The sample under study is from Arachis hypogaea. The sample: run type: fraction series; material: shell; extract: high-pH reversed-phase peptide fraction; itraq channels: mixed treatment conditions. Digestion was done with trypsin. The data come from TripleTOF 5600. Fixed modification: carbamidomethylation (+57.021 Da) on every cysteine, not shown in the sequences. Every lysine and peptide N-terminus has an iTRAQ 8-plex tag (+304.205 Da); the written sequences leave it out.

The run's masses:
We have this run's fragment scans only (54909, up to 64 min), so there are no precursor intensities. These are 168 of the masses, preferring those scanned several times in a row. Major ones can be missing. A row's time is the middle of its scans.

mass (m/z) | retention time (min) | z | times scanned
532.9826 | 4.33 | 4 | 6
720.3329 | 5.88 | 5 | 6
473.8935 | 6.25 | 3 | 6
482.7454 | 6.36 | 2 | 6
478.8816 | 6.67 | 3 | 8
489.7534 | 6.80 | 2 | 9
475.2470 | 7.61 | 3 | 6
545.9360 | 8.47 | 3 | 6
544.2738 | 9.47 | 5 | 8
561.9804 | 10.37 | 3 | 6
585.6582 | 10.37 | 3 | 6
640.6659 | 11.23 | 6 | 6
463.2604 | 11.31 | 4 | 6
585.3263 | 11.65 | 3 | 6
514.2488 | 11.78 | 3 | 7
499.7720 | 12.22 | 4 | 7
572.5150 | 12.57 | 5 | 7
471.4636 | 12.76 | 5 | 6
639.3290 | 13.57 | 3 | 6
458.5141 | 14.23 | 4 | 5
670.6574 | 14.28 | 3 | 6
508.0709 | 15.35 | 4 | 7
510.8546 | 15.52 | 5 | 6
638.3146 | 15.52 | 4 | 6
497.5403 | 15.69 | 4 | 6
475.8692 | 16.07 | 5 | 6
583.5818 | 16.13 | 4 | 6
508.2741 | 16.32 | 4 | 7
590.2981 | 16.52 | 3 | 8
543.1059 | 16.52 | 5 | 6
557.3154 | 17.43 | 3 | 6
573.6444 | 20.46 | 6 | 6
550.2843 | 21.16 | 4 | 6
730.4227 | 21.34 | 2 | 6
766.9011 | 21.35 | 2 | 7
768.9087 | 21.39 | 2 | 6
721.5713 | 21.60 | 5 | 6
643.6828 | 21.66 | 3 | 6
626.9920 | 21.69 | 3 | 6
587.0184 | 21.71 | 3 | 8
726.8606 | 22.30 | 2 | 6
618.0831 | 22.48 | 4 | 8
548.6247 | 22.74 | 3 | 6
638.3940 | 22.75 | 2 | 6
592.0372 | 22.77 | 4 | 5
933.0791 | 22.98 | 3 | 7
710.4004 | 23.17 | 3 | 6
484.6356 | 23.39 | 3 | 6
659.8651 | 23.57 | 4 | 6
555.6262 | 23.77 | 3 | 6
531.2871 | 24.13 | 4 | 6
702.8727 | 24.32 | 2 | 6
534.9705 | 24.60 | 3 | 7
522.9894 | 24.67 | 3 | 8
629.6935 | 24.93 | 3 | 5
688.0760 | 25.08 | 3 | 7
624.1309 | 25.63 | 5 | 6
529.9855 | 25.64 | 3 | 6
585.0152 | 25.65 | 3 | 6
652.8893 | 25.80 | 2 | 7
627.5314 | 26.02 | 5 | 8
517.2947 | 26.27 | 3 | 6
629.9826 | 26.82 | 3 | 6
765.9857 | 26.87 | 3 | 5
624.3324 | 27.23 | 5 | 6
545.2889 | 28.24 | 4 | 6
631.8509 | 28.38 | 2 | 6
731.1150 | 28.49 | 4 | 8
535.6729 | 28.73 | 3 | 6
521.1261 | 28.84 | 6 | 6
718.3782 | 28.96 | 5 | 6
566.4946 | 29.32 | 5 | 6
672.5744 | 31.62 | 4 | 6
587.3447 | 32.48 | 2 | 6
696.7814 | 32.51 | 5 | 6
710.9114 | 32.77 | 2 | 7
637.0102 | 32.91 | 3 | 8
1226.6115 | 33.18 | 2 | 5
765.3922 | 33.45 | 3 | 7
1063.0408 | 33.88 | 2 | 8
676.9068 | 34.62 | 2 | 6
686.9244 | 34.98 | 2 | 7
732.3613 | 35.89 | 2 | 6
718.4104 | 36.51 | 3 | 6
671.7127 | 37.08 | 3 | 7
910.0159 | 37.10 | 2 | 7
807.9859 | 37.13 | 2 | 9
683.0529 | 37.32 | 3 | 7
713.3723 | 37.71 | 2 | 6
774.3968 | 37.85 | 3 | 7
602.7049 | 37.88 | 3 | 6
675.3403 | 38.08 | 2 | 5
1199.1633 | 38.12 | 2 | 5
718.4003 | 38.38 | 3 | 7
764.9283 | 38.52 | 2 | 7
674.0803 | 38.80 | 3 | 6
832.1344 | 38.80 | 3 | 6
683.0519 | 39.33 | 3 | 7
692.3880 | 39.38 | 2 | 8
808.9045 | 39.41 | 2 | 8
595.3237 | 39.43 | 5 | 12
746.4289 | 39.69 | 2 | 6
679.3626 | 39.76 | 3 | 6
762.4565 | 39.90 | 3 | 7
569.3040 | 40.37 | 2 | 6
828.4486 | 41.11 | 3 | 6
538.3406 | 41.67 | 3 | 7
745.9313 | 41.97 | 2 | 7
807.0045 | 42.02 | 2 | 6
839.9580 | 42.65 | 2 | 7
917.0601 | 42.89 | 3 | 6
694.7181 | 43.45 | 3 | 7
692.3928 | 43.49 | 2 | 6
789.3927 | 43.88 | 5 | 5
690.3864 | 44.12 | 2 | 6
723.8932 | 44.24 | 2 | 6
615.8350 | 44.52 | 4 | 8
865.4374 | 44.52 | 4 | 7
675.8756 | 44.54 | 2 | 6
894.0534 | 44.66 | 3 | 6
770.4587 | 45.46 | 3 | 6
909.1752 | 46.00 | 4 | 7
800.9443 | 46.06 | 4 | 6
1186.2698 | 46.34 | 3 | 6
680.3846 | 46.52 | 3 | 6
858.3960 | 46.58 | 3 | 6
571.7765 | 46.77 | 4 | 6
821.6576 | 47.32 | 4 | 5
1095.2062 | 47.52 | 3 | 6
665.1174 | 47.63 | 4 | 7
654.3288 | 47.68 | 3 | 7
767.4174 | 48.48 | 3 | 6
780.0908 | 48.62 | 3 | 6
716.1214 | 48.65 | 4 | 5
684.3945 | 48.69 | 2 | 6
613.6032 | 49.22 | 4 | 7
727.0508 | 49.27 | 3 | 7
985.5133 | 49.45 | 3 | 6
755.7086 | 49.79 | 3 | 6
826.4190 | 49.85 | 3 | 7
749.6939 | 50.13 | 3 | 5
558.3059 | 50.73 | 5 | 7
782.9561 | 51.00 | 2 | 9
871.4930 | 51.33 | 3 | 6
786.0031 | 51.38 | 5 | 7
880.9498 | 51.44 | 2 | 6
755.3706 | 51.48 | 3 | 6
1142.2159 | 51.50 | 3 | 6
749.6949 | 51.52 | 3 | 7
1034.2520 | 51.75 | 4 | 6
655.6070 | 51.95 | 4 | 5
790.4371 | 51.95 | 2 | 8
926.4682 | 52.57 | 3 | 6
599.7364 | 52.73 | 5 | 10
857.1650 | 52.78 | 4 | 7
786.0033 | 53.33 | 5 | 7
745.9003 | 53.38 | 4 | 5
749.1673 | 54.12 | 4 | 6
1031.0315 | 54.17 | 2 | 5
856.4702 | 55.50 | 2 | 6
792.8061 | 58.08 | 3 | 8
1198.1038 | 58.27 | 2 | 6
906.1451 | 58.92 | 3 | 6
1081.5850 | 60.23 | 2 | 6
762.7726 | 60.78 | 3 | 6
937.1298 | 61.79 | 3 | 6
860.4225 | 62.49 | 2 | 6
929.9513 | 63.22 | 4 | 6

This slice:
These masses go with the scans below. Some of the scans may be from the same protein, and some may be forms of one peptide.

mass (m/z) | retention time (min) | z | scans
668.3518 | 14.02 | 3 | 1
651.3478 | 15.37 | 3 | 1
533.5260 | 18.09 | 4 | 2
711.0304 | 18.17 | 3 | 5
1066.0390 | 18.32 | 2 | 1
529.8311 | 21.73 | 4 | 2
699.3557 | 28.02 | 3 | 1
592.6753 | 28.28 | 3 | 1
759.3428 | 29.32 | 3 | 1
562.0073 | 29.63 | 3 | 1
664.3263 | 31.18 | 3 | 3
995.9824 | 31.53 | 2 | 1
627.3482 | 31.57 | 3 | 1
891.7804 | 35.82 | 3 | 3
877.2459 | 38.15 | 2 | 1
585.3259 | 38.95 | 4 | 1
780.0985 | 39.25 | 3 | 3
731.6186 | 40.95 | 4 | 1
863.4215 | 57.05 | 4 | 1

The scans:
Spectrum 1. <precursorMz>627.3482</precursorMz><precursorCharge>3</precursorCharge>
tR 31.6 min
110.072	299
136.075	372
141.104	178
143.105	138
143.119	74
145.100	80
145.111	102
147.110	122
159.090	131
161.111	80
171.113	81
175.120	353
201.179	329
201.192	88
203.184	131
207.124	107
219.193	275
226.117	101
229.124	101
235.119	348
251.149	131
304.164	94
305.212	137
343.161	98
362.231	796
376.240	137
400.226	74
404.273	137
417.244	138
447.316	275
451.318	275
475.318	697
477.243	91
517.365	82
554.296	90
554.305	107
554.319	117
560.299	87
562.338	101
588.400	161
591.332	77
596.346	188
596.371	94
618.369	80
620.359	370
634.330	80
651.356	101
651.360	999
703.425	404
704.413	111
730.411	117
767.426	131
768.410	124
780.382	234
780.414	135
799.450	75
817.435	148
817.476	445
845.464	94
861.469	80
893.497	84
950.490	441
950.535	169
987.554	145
Ion assignments: 175.12 [y1], 304.16 [y2], 417.24 [y3], 554.31 [y4], 651.36 [y5], 780.41 [y6], 893.50 [y7], 950.49 [y8], 362.23 [b1], 475.32 [b2], 588.40 [b3], 703.43 [b4], 817.48 [b5], 400.23 [y3-NH3], 634.33 [y5-NH3], 799.45 [b5-H2O], 447.32 [a2], 343.16 [int. LDN], 477.24 [int. IEPH], 110.07 [imm. H], 305.21 [tag ion]
Best match: GILDNLGIEPHLER, secure, 99%
Source protein: Peptidase S49 domain-containing protein (Ahy_A01g000265, A0A445EJV1)

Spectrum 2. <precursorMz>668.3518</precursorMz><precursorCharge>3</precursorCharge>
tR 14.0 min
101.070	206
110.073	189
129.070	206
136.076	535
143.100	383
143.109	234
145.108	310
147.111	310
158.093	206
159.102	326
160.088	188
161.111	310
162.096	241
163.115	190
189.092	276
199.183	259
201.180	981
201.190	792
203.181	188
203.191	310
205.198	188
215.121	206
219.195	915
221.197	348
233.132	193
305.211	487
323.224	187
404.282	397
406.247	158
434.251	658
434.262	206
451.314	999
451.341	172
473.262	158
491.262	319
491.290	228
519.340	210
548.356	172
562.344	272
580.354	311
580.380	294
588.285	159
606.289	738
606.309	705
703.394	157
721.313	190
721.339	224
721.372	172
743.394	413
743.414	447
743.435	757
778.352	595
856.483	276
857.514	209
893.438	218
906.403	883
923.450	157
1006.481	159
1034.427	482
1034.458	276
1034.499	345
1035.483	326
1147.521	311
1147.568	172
Ion assignments: 451.31 [y1], 580.35 [y2], 743.41 [y3], 434.25 [b1], 606.31 [b3], 721.34 [b4], 778.35 [b5], 906.40 [b6], 1034.46 [b7], 1147.57 [b8], 562.34 [y2-H2O], 473.26 [b2-H2O], 588.29 [b3-H2O], 101.07 [imm. Q], 136.08 [imm. Y], 305.21 [tag ion]
Best match: EGDN[+0.9840]GQQLIYEK, secure, 98%
Source protein: uridine/cytidine kinase (Ahy_B01g052006, A0A445ANH8)

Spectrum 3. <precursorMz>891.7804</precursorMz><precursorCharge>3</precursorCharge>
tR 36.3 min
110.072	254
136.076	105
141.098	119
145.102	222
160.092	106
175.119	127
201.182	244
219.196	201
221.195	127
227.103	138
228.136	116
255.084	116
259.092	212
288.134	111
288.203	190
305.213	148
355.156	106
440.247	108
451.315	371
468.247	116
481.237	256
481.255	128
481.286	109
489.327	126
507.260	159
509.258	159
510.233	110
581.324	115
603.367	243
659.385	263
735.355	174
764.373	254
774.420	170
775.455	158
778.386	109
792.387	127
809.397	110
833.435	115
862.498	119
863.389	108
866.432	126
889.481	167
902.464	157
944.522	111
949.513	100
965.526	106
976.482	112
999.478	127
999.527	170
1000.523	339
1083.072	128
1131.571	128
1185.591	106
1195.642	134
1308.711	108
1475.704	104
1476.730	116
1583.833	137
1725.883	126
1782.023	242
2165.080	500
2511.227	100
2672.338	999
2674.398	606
Ion assignments: 175.12 [y1], 160.09 [y3++], 735.36 [y7], 481.24 [y9++], 809.40 [b4], 305.21 [tag ion]
Best match: EM[+15.9949]EVLDADKGEPLESSSGR, uncertain, 60%; else FGFTPVDTYSGRLCLSVMYR, outside chance, 5%
Source protein: C2 domain-containing protein (Ahy_B08g089067, A0A444XXI8), if the peptide is right

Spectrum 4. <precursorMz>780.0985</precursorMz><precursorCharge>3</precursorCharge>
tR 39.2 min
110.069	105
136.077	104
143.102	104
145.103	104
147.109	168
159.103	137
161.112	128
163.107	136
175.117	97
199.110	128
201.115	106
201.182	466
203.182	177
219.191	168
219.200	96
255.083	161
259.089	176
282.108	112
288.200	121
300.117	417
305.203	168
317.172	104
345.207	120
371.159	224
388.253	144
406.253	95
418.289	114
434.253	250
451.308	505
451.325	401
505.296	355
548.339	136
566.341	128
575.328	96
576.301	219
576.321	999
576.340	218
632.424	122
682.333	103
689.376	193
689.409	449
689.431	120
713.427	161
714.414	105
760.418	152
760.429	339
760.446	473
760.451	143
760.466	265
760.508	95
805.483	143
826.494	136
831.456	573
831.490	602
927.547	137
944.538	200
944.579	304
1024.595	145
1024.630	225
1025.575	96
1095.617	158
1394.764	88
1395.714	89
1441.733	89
Ion assignments: 451.33 [y1], 566.34 [y2], 713.43 [y3], 826.49 [y4], 927.55 [y5], 1024.60 [y6], 1095.62 [y7], 1394.76 [y10], 434.25 [b1], 505.30 [b2], 576.32 [b3], 689.41 [b4], 760.45 [b5], 831.49 [b6], 944.58 [b7], 689.38 [y10-NH3++], 944.54 [y16-NH3++], 406.25 [a1], 548.34 [a3], 282.11 [int. PSD-H2O], 300.12 [int. PSD], 371.16 [int. PSDA]
Best match: EAALAAIPSDAPTIFDK, secure, 99%
Source protein: HIT domain-containing protein (Ahy_B06g083784, A0A444YQD7)

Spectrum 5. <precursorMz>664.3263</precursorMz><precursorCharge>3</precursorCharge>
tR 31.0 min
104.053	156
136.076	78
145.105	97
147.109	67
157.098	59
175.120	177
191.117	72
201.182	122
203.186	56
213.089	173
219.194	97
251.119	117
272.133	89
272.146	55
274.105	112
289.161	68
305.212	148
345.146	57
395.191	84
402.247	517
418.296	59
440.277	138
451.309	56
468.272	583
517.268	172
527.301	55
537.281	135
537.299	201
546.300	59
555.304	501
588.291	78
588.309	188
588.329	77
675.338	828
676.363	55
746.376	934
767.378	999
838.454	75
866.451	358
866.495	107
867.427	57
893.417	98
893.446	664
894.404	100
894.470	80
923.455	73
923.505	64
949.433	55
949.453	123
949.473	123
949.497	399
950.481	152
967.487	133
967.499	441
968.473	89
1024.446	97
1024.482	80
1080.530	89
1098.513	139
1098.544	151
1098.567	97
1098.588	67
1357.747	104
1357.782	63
Ion assignments: 175.12 [y1], 289.16 [y2], 402.25 [y3], 517.27 [y4], 588.31 [y5], 675.34 [y6], 746.38 [y7], 893.45 [y8], 1024.48 [y9], 468.27 [b1], 555.30 [b2], 767.38 [b4], 866.45 [b5], 967.50 [b6], 1098.54 [b7], 272.13 [y2-NH3], 537.30 [b2-H2O], 949.50 [b6-H2O], 1080.53 [b7-H2O], 440.28 [a1], 838.45 [a5], 104.05 [imm. M], 136.08 [imm. Y], 305.21 [tag ion]
Best match: YSPDVTMFASADLNR, secure, 99%
Source protein: 66 kDa stress protein (Ahy_B09g099949, A0A444XV79)

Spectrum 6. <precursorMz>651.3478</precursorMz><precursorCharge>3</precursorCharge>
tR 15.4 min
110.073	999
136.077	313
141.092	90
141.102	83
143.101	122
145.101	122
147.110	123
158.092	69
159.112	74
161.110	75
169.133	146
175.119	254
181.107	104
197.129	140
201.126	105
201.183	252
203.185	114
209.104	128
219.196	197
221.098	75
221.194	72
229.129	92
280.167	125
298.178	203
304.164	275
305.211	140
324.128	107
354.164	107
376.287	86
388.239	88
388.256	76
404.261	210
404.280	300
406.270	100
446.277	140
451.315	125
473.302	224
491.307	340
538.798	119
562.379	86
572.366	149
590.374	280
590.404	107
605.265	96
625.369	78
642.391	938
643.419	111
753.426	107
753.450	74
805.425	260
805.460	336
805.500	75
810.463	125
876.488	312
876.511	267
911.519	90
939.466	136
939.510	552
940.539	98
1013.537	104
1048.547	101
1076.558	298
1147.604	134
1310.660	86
Ion assignments: 175.12 [y1], 446.28 [y4], 642.39 [y6], 805.46 [y7], 876.49 [y8], 1013.54 [y9], 404.28 [b1], 491.31 [b2], 590.37 [b3], 753.45 [b4], 810.46 [b5], 939.51 [b6], 1076.56 [b7], 538.80 [b7++], 1147.60 [b8], 1310.66 [b9], 158.09 [y1-NH3], 229.13 [y2-NH3], 625.37 [y6-NH3], 473.30 [b2-H2O], 572.37 [b3-H2O], 376.29 [a1], 562.38 [a3], 169.13 [int. PV-CO], 181.11 [int. HA-CO], 197.13 [int. PV], 209.10 [int. HA], 280.17 [int. PVT-H2O], 298.18 [int. PVT], 324.13 [int. GEH], 110.07 [imm. H], 136.08 [imm. Y], 305.21 [tag ion]
Best match: VSVYGEHAYPVTVAR, secure, 99%
Source protein: 66 kDa stress protein (Ahy_B09g099949, A0A444XV79)

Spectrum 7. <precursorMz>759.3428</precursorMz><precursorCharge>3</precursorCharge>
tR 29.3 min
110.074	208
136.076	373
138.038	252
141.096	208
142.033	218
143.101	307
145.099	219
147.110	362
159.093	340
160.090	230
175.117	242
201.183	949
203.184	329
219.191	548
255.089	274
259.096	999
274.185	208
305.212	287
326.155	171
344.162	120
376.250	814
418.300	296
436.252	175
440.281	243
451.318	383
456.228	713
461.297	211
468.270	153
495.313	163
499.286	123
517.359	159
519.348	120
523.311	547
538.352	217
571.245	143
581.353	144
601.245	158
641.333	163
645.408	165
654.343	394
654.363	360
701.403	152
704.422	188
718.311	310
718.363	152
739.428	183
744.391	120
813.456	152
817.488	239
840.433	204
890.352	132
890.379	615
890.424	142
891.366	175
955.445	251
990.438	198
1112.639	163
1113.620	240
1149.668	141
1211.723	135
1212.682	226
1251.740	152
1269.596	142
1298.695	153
Ion assignments: 175.12 [y1], 456.23 [y4], 571.25 [y5], 718.31 [y6], 890.38 [y8], 376.25 [b1], 523.31 [b2], 654.36 [b3], 840.43 [b4], 955.45 [b5], 1269.60 [b9-H2O], 495.31 [a2], 159.09 [imm. W], 305.21 [tag ion]
Best match: AFMWDSGSTVGDFDGHSR, probable, 90%
Source protein: 66 kDa stress protein (Ahy_B09g099949, A0A444XV79)

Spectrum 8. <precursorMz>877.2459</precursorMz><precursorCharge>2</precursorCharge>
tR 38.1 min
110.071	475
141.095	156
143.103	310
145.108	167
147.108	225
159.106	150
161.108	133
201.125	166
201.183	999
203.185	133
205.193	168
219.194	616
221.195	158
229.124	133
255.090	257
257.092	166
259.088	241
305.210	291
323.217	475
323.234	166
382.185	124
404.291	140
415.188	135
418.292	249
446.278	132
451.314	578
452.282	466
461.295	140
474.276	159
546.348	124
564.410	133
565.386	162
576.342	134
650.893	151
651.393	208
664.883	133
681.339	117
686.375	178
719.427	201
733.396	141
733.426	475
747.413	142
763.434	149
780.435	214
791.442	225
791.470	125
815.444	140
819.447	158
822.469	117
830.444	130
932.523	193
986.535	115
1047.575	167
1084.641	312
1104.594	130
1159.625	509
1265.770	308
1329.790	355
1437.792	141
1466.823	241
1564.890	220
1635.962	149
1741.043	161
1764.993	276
Ion assignments: -
Best match: unassigned

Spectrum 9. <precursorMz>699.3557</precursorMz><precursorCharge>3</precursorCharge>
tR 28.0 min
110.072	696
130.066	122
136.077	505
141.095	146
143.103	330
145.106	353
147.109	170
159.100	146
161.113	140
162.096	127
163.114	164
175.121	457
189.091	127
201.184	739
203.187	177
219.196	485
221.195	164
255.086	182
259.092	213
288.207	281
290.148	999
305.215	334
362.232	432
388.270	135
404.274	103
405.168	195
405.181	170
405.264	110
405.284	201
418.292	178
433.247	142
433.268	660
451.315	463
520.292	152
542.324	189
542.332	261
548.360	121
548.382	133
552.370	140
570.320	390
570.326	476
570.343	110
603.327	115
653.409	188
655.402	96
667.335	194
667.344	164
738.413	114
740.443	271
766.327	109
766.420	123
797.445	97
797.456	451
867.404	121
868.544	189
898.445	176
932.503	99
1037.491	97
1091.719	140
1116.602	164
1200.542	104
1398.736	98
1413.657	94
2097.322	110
Ion assignments: 175.12 [y1], 290.15 [y2], 405.17 [y3], 766.33 [y6], 1037.49 [y9], 1200.54 [y10], 1413.66 [y13], 362.23 [b1], 433.27 [b2], 570.33 [b3], 740.44 [b5], 797.46 [b6], 1116.60 [b9], 405.28 [a2], 542.33 [a3], 110.07 [imm. H], 136.08 [imm. Y]
Best match: GAHLGGVYGLTFVDN[+0.9840]DR, secure, 99%
Source protein: 66 kDa stress protein (Ahy_B09g099949, A0A444XV79)

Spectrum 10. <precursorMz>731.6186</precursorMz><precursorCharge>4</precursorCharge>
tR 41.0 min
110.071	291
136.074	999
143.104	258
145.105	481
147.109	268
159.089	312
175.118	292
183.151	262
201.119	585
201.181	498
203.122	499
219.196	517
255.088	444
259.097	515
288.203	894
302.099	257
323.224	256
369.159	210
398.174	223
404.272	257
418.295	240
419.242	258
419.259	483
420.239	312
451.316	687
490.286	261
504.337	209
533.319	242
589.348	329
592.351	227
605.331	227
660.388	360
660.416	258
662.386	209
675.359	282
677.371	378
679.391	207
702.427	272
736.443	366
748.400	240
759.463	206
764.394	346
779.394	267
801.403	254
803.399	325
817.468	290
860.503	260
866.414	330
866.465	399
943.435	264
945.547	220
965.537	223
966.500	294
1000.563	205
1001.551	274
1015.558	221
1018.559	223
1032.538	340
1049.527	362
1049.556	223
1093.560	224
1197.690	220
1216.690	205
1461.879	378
Ion assignments: 175.12 [y1], 675.36 [y6], 592.35 [b3], 679.39 [b4], 779.39 [y14-H2O++], 748.40 [b5-H2O]
Best match: VTSSSLDADAPLSEQTLTQAWATAR, uncertain, 40%
Source protein: Coatomer subunit zeta (Ahy_A09g046115, A0A445BNZ6), if the peptide is right

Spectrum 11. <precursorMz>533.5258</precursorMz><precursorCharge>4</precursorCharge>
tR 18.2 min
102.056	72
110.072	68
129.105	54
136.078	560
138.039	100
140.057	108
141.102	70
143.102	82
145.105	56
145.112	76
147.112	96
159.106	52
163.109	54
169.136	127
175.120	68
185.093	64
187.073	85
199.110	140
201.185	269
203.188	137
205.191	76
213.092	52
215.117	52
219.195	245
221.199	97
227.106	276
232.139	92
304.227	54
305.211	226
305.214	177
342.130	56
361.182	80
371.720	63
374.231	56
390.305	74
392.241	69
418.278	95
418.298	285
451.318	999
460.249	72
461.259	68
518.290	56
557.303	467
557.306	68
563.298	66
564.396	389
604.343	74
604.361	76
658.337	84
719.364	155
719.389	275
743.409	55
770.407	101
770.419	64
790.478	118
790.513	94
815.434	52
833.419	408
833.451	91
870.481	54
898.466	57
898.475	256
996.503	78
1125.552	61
Ion assignments: 451.32 [y1], 564.40 [y2], 790.51 [y4], 418.30 [b1], 604.36 [b3], 719.39 [b4], 833.42 [b5], 996.50 [b6], 1125.55 [b7], 815.43 [b5-H2O], 390.31 [a1], 342.13 [int. DPE], 102.06 [imm. E], 136.08 [imm. Y], 305.21 [tag ion]
Best match: LDADNYETDPELK, secure, 99%
Source protein: Acireductone dioxygenase (Ahy_B09g100162, A0A444XVW9)

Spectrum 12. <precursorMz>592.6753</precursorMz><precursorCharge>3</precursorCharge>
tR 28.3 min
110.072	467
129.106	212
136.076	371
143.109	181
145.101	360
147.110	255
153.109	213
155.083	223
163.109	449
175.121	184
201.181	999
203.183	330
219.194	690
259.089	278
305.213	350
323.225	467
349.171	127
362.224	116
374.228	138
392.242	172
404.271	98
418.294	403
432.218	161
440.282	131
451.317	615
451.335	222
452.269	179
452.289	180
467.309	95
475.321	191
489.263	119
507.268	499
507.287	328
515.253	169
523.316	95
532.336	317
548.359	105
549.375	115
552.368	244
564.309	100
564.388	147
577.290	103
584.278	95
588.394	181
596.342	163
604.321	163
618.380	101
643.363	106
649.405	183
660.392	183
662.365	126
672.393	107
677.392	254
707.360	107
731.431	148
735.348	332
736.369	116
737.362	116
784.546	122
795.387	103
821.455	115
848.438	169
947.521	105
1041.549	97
Ion assignments: 451.32 [y1], 552.37 [y2], 392.24 [b1], 507.27 [b2], 604.32 [b3], 848.44 [b5], 947.52 [b6], 489.26 [b2-H2O], 136.08 [imm. Y], 305.21 [tag ion]
Best match: SDPMLVLYTK with an M+1 precursor, secure, 99%
Source protein: C2 domain-containing protein (Ahy_B08g089067, A0A444XXI8)

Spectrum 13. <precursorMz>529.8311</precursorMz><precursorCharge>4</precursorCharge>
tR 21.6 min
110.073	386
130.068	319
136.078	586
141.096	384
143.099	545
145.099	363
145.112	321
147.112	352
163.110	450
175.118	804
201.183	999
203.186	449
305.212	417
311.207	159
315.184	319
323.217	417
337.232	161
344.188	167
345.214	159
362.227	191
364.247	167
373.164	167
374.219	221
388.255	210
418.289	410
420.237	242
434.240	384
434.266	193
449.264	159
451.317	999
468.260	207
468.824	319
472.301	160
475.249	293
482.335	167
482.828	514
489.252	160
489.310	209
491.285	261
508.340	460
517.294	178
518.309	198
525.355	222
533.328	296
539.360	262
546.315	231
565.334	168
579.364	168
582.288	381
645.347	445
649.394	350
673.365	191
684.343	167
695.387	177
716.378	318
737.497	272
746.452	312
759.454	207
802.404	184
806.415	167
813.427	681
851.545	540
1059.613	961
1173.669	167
Ion assignments: 175.12 [y1], 475.25 [y3], 645.35 [y5], 716.38 [y6], 813.43 [y7], 737.50 [b1], 851.55 [b3], 482.83 [b4++], 539.36 [b5++], 110.07 [imm. H], 136.08 [imm. Y], 305.21 [tag ion]
Best match: KGGLIILPAGIYHR, secure, 99%
Source protein: Acireductone dioxygenase (Ahy_B09g100162, A0A444XVW9)

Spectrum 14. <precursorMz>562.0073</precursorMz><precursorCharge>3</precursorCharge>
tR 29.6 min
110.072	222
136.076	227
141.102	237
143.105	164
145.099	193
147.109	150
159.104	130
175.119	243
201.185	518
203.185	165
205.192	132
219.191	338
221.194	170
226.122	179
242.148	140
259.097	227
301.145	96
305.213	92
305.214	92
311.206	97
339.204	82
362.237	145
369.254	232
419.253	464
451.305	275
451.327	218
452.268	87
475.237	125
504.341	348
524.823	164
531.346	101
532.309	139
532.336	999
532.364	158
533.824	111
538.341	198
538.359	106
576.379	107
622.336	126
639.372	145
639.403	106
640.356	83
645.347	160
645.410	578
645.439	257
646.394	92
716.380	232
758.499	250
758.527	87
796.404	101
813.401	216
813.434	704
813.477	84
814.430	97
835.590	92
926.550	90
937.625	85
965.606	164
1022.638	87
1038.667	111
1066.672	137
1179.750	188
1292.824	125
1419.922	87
Compared with scan 13, the neutral mass is about 432.30 Da lighter. Shared peaks include that scan's y1, y3, y5, y6 and y7. Shifted by that mass: scan 13's b3 to 419.25 (b2 here).
Ion assignments: 175.12 [y1], 475.24 [y3], 645.35 [y5], 716.38 [y6], 813.43 [y7], 362.24 [b1], 419.25 [b2], 532.34 [b3], 645.41 [b4], 758.50 [b5], 796.40 [y7-NH3], 504.34 [a3], 242.15 [int. AGI], 110.07 [imm. H], 136.08 [imm. Y], 305.21 [tag ion]
Best match: GGLIILPAGIYHR, secure, 99%
Source protein: Acireductone dioxygenase (Ahy_B09g100162, A0A444XVW9)

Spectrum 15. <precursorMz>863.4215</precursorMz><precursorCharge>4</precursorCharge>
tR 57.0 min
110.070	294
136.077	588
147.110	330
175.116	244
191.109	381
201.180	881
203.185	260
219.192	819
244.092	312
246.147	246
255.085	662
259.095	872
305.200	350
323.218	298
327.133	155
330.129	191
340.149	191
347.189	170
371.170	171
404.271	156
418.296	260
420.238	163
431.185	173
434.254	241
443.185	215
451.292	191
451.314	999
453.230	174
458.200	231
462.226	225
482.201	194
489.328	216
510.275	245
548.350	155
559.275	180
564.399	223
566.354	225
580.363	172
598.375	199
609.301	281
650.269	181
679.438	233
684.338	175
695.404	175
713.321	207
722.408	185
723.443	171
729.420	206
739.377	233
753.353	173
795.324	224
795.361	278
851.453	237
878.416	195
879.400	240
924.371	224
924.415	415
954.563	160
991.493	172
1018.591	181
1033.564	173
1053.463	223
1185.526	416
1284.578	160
Ion assignments: 451.31 [y1], 566.35 [y2], 679.44 [y3], 1185.53 [b8], 1284.58 [b9], 136.08 [imm. Y]
Best match: SMTEESSEVLNQLLDNIYTNWLDK, uncertain, 60%
Source protein: Peptidase S49 domain-containing protein (Ahy_A01g000265, A0A445EJV1), if the peptide is right

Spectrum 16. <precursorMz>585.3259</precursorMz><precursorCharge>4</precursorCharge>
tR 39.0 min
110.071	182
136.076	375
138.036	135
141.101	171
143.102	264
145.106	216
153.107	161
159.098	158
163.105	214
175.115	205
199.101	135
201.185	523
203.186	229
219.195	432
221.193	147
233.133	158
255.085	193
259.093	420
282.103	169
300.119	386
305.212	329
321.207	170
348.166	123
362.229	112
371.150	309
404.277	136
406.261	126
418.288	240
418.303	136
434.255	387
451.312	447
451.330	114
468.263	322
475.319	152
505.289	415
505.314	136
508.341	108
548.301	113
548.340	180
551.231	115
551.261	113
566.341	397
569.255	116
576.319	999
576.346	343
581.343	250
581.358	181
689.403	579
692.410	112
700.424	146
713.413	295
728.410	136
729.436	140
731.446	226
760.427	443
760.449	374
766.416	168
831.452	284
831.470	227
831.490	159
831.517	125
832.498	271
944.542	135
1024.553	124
The same neutral mass as scan 4, at another charge and at about the same time. Recurring here: scan 4's b1, b2, b3, b4, b5, b6, y2 and y3.
Ion assignments: 451.31 [y1], 566.34 [y2], 713.41 [y3], 434.26 [b1], 505.29 [b2], 576.32 [b3], 689.40 [b4], 760.45 [b5], 831.49 [b6], 406.26 [a1], 548.34 [a3], 300.12 [int. PSD], 569.26 [int. PSDAPT], 305.21 [tag ion]
Best match: EAALAAIPSDAPTIFDK, secure, 99%
Source protein: HIT domain-containing protein (Ahy_B06g083784, A0A444YQD7)

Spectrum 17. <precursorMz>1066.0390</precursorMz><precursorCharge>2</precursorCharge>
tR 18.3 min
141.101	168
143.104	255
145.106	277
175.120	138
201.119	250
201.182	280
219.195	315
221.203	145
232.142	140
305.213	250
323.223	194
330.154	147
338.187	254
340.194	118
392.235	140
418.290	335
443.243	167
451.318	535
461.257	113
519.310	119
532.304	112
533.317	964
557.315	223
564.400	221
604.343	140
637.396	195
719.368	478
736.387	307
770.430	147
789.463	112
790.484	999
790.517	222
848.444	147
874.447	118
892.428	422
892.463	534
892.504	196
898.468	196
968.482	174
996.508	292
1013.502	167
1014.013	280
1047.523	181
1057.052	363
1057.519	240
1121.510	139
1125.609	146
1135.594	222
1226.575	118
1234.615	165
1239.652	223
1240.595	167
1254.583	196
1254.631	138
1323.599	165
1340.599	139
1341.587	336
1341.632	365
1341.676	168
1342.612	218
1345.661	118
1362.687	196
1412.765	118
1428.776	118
Same neutral mass as scan 11, in a different charge state and at about the same time. The peaks in common include scan 11's b1, b6, y1 and y2.
Ion assignments: 451.32 [y1], 564.40 [y2], 790.48 [y4], 1135.59 [y7], 418.29 [b1], 533.32 [b2], 996.51 [b6], 1226.58 [b8], 1341.63 [b9], 1323.60 [b9-H2O], 1057.05 [prec-H2O++], 1057.52 [prec-NH3++]
Best match: LDADNYETDPELK, secure, 99%
Source protein: Acireductone dioxygenase (Ahy_B09g100162, A0A444XVW9)

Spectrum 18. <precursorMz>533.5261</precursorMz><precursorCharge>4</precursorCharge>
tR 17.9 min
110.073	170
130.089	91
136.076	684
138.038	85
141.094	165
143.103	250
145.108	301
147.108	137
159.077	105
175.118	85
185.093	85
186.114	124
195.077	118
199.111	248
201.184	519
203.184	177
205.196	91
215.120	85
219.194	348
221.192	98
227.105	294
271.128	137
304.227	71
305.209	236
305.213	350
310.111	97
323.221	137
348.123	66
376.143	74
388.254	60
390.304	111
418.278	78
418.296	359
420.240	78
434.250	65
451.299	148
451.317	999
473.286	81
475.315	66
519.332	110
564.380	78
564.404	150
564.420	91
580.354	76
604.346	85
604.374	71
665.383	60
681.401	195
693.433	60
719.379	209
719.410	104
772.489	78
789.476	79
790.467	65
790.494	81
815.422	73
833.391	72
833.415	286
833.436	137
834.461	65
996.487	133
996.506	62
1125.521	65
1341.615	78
Same precursor as scan 11 and at about the same time. Shared peaks include that scan's b1, b4, b5, b6, y1, y2 and y4.
Ion assignments: 451.32 [y1], 564.40 [y2], 693.43 [y3], 790.49 [y4], 418.30 [b1], 719.38 [b4], 833.44 [b5], 996.49 [b6], 1125.52 [b7], 1341.62 [b9], 772.49 [y4-H2O], 815.42 [b5-H2O], 390.30 [a1], 136.08 [imm. Y], 305.21 [tag ion]
Best match: LDADNYETDPELK, secure, 99%
Source protein: Acireductone dioxygenase (Ahy_B09g100162, A0A444XVW9)

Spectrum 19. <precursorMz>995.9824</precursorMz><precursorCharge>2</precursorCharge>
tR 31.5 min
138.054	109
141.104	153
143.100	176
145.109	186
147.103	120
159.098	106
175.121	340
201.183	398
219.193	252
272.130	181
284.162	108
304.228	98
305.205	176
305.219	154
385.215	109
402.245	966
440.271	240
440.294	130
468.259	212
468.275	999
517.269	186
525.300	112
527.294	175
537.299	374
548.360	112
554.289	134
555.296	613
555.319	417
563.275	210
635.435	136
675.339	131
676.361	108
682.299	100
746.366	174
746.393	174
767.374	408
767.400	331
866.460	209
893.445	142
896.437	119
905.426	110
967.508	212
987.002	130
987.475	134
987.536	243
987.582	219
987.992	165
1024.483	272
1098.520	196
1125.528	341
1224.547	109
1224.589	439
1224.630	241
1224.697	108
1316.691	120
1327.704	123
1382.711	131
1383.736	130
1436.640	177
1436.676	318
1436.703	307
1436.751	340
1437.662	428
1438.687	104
Same neutral mass as scan 5, at another charge. Recurring here: that scan's b6, y1, y3, y4, y6, y7, y8 and y9.
Ion assignments: 175.12 [y1], 402.25 [y3], 517.27 [y4], 675.34 [y6], 746.37 [y7], 893.45 [y8], 1024.48 [y9], 1125.53 [y10], 563.28 [y10++], 1224.59 [y11], 1436.68 [y13], 468.28 [b1], 767.40 [b4], 866.46 [b5], 967.51 [b6], 385.22 [y3-NH3], 537.30 [b2-H2O], 987.00 [prec-H2O++], 987.48 [prec-NH3++]
Best match: YSPDVTMFASADLNR, secure, 99%
Source protein: 66 kDa stress protein (Ahy_B09g099949, A0A444XV79)

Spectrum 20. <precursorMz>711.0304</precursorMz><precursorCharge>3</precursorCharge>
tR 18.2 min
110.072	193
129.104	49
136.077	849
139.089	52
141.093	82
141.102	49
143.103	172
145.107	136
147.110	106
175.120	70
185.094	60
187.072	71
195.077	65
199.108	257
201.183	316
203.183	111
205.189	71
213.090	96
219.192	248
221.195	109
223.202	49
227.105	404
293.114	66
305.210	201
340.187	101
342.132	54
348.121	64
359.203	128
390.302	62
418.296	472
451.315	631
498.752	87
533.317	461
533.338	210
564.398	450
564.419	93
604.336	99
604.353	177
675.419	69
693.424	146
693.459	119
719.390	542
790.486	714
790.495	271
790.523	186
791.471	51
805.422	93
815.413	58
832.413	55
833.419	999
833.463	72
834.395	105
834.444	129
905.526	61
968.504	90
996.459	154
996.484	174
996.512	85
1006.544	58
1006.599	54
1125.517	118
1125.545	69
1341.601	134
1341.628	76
Same neutral mass as scan 11, at another charge and at about the same time. Recurring here: scan 11's b3, b4, b5, b6, b7, y1, y2 and y4.
Ion assignments: 451.32 [y1], 564.40 [y2], 790.50 [y4], 905.53 [y5], 418.30 [b1], 533.32 [b2], 604.35 [b3], 719.39 [b4], 833.42 [b5], 996.48 [b6], 1125.55 [b7], 1341.60 [b9], 675.42 [y3-H2O], 815.41 [b5-H2O], 390.30 [a1], 187.07 [int. DA], 340.19 [int. PEL], 136.08 [imm. Y], 305.21 [tag ion]
Best match: LDADNYETDPELK, secure, 99%
Source protein: Acireductone dioxygenase (Ahy_B09g100162, A0A444XVW9)

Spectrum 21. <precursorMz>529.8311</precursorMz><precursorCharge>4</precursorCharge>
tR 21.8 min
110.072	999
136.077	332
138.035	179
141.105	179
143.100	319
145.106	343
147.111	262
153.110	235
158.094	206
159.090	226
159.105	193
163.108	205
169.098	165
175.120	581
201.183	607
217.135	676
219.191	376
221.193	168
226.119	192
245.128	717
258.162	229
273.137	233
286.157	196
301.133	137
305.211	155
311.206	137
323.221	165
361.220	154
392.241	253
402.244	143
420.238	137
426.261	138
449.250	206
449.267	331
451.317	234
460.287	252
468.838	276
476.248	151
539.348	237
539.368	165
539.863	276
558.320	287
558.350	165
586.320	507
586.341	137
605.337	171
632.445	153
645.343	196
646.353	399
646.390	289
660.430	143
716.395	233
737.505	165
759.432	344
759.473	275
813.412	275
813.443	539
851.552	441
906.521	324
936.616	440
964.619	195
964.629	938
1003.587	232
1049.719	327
The same precursor as scan 13 and at about the same time. The peaks in common include scan 13's b1, b3, b5++, y1, y5, y6 and y7.
Ion assignments: 175.12 [y1], 645.34 [y5], 716.40 [y6], 813.44 [y7], 737.51 [b1], 851.55 [b3], 964.63 [b4], 539.37 [b5++], 158.09 [y1-NH3], 286.16 [y4-NH3++], 226.12 [int. PAG], 110.07 [imm. H], 136.08 [imm. Y], 305.21 [tag ion]
Best match: KGGLIILPAGIYHR, secure, 99%
Source protein: Acireductone dioxygenase (Ahy_B09g100162, A0A444XVW9)

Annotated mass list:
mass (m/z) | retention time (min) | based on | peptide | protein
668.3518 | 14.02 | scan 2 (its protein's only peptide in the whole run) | EGDN[+0.9840]GQQLIYEK | uridine/cytidine kinase (A0A445ANH8) (rests on one peptide)
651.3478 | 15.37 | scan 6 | VSVYGEHAYPVTVAR | 66 kDa stress protein (A0A444XV79)
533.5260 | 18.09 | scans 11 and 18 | LDADNYETDPELK | Acireductone dioxygenase (A0A444XVW9)
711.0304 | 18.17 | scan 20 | LDADNYETDPELK | Acireductone dioxygenase (A0A444XVW9)
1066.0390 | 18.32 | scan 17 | LDADNYETDPELK | Acireductone dioxygenase (A0A444XVW9)
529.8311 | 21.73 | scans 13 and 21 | KGGLIILPAGIYHR | Acireductone dioxygenase (A0A444XVW9)
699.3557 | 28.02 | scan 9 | GAHLGGVYGLTFVDN[+0.9840]DR | 66 kDa stress protein (A0A444XV79)
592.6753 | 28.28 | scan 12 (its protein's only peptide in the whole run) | SDPMLVLYTK with an M+1 precursor | C2 domain-containing protein (A0A444XXI8) (rests on one peptide)
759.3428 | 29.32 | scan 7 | AFMWDSGSTVGDFDGHSR | 66 kDa stress protein (A0A444XV79)
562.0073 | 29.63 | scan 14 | GGLIILPAGIYHR | Acireductone dioxygenase (A0A444XVW9)
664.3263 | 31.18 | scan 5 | YSPDVTMFASADLNR | 66 kDa stress protein (A0A444XV79)
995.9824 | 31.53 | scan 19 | YSPDVTMFASADLNR | 66 kDa stress protein (A0A444XV79)
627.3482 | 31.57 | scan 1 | GILDNLGIEPHLER | Peptidase S49 domain-containing protein (A0A445EJV1)
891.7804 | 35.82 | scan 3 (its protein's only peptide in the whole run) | EM[+15.9949]EVLDADKGEPLESSSGR (uncertain) | C2 domain-containing protein (A0A444XXI8), if the peptide is right (rests on one peptide)
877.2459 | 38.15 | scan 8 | no label | -
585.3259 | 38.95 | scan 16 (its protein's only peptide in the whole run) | EAALAAIPSDAPTIFDK | HIT domain-containing protein (A0A444YQD7) (rests on one peptide)
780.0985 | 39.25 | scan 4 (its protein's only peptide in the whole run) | EAALAAIPSDAPTIFDK | HIT domain-containing protein (A0A444YQD7) (rests on one peptide)
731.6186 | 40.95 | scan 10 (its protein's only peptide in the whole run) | VTSSSLDADAPLSEQTLTQAWATAR (only a guess) | Coatomer subunit zeta (A0A445BNZ6), if the peptide is right (rests on one peptide)
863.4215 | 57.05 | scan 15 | SMTEESSEVLNQLLDNIYTNWLDK (uncertain) | Peptidase S49 domain-containing protein (A0A445EJV1), if the peptide is right

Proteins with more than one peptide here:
- Scans 5, 6, 7, 9 and 19: 4 peptides of 66 kDa stress protein (Ahy_B09g099949, A0A444XV79). These scans cover residues 50-64, 129-146, 499-513 and 575-591 of its 609 residues.
- Scans 11, 13, 14, 17, 18, 20 and 21: 3 peptides of Acireductone dioxygenase (Ahy_B09g100162, A0A444XVW9). These scans cover residues 466-478 and 546-559 of its 614 residues.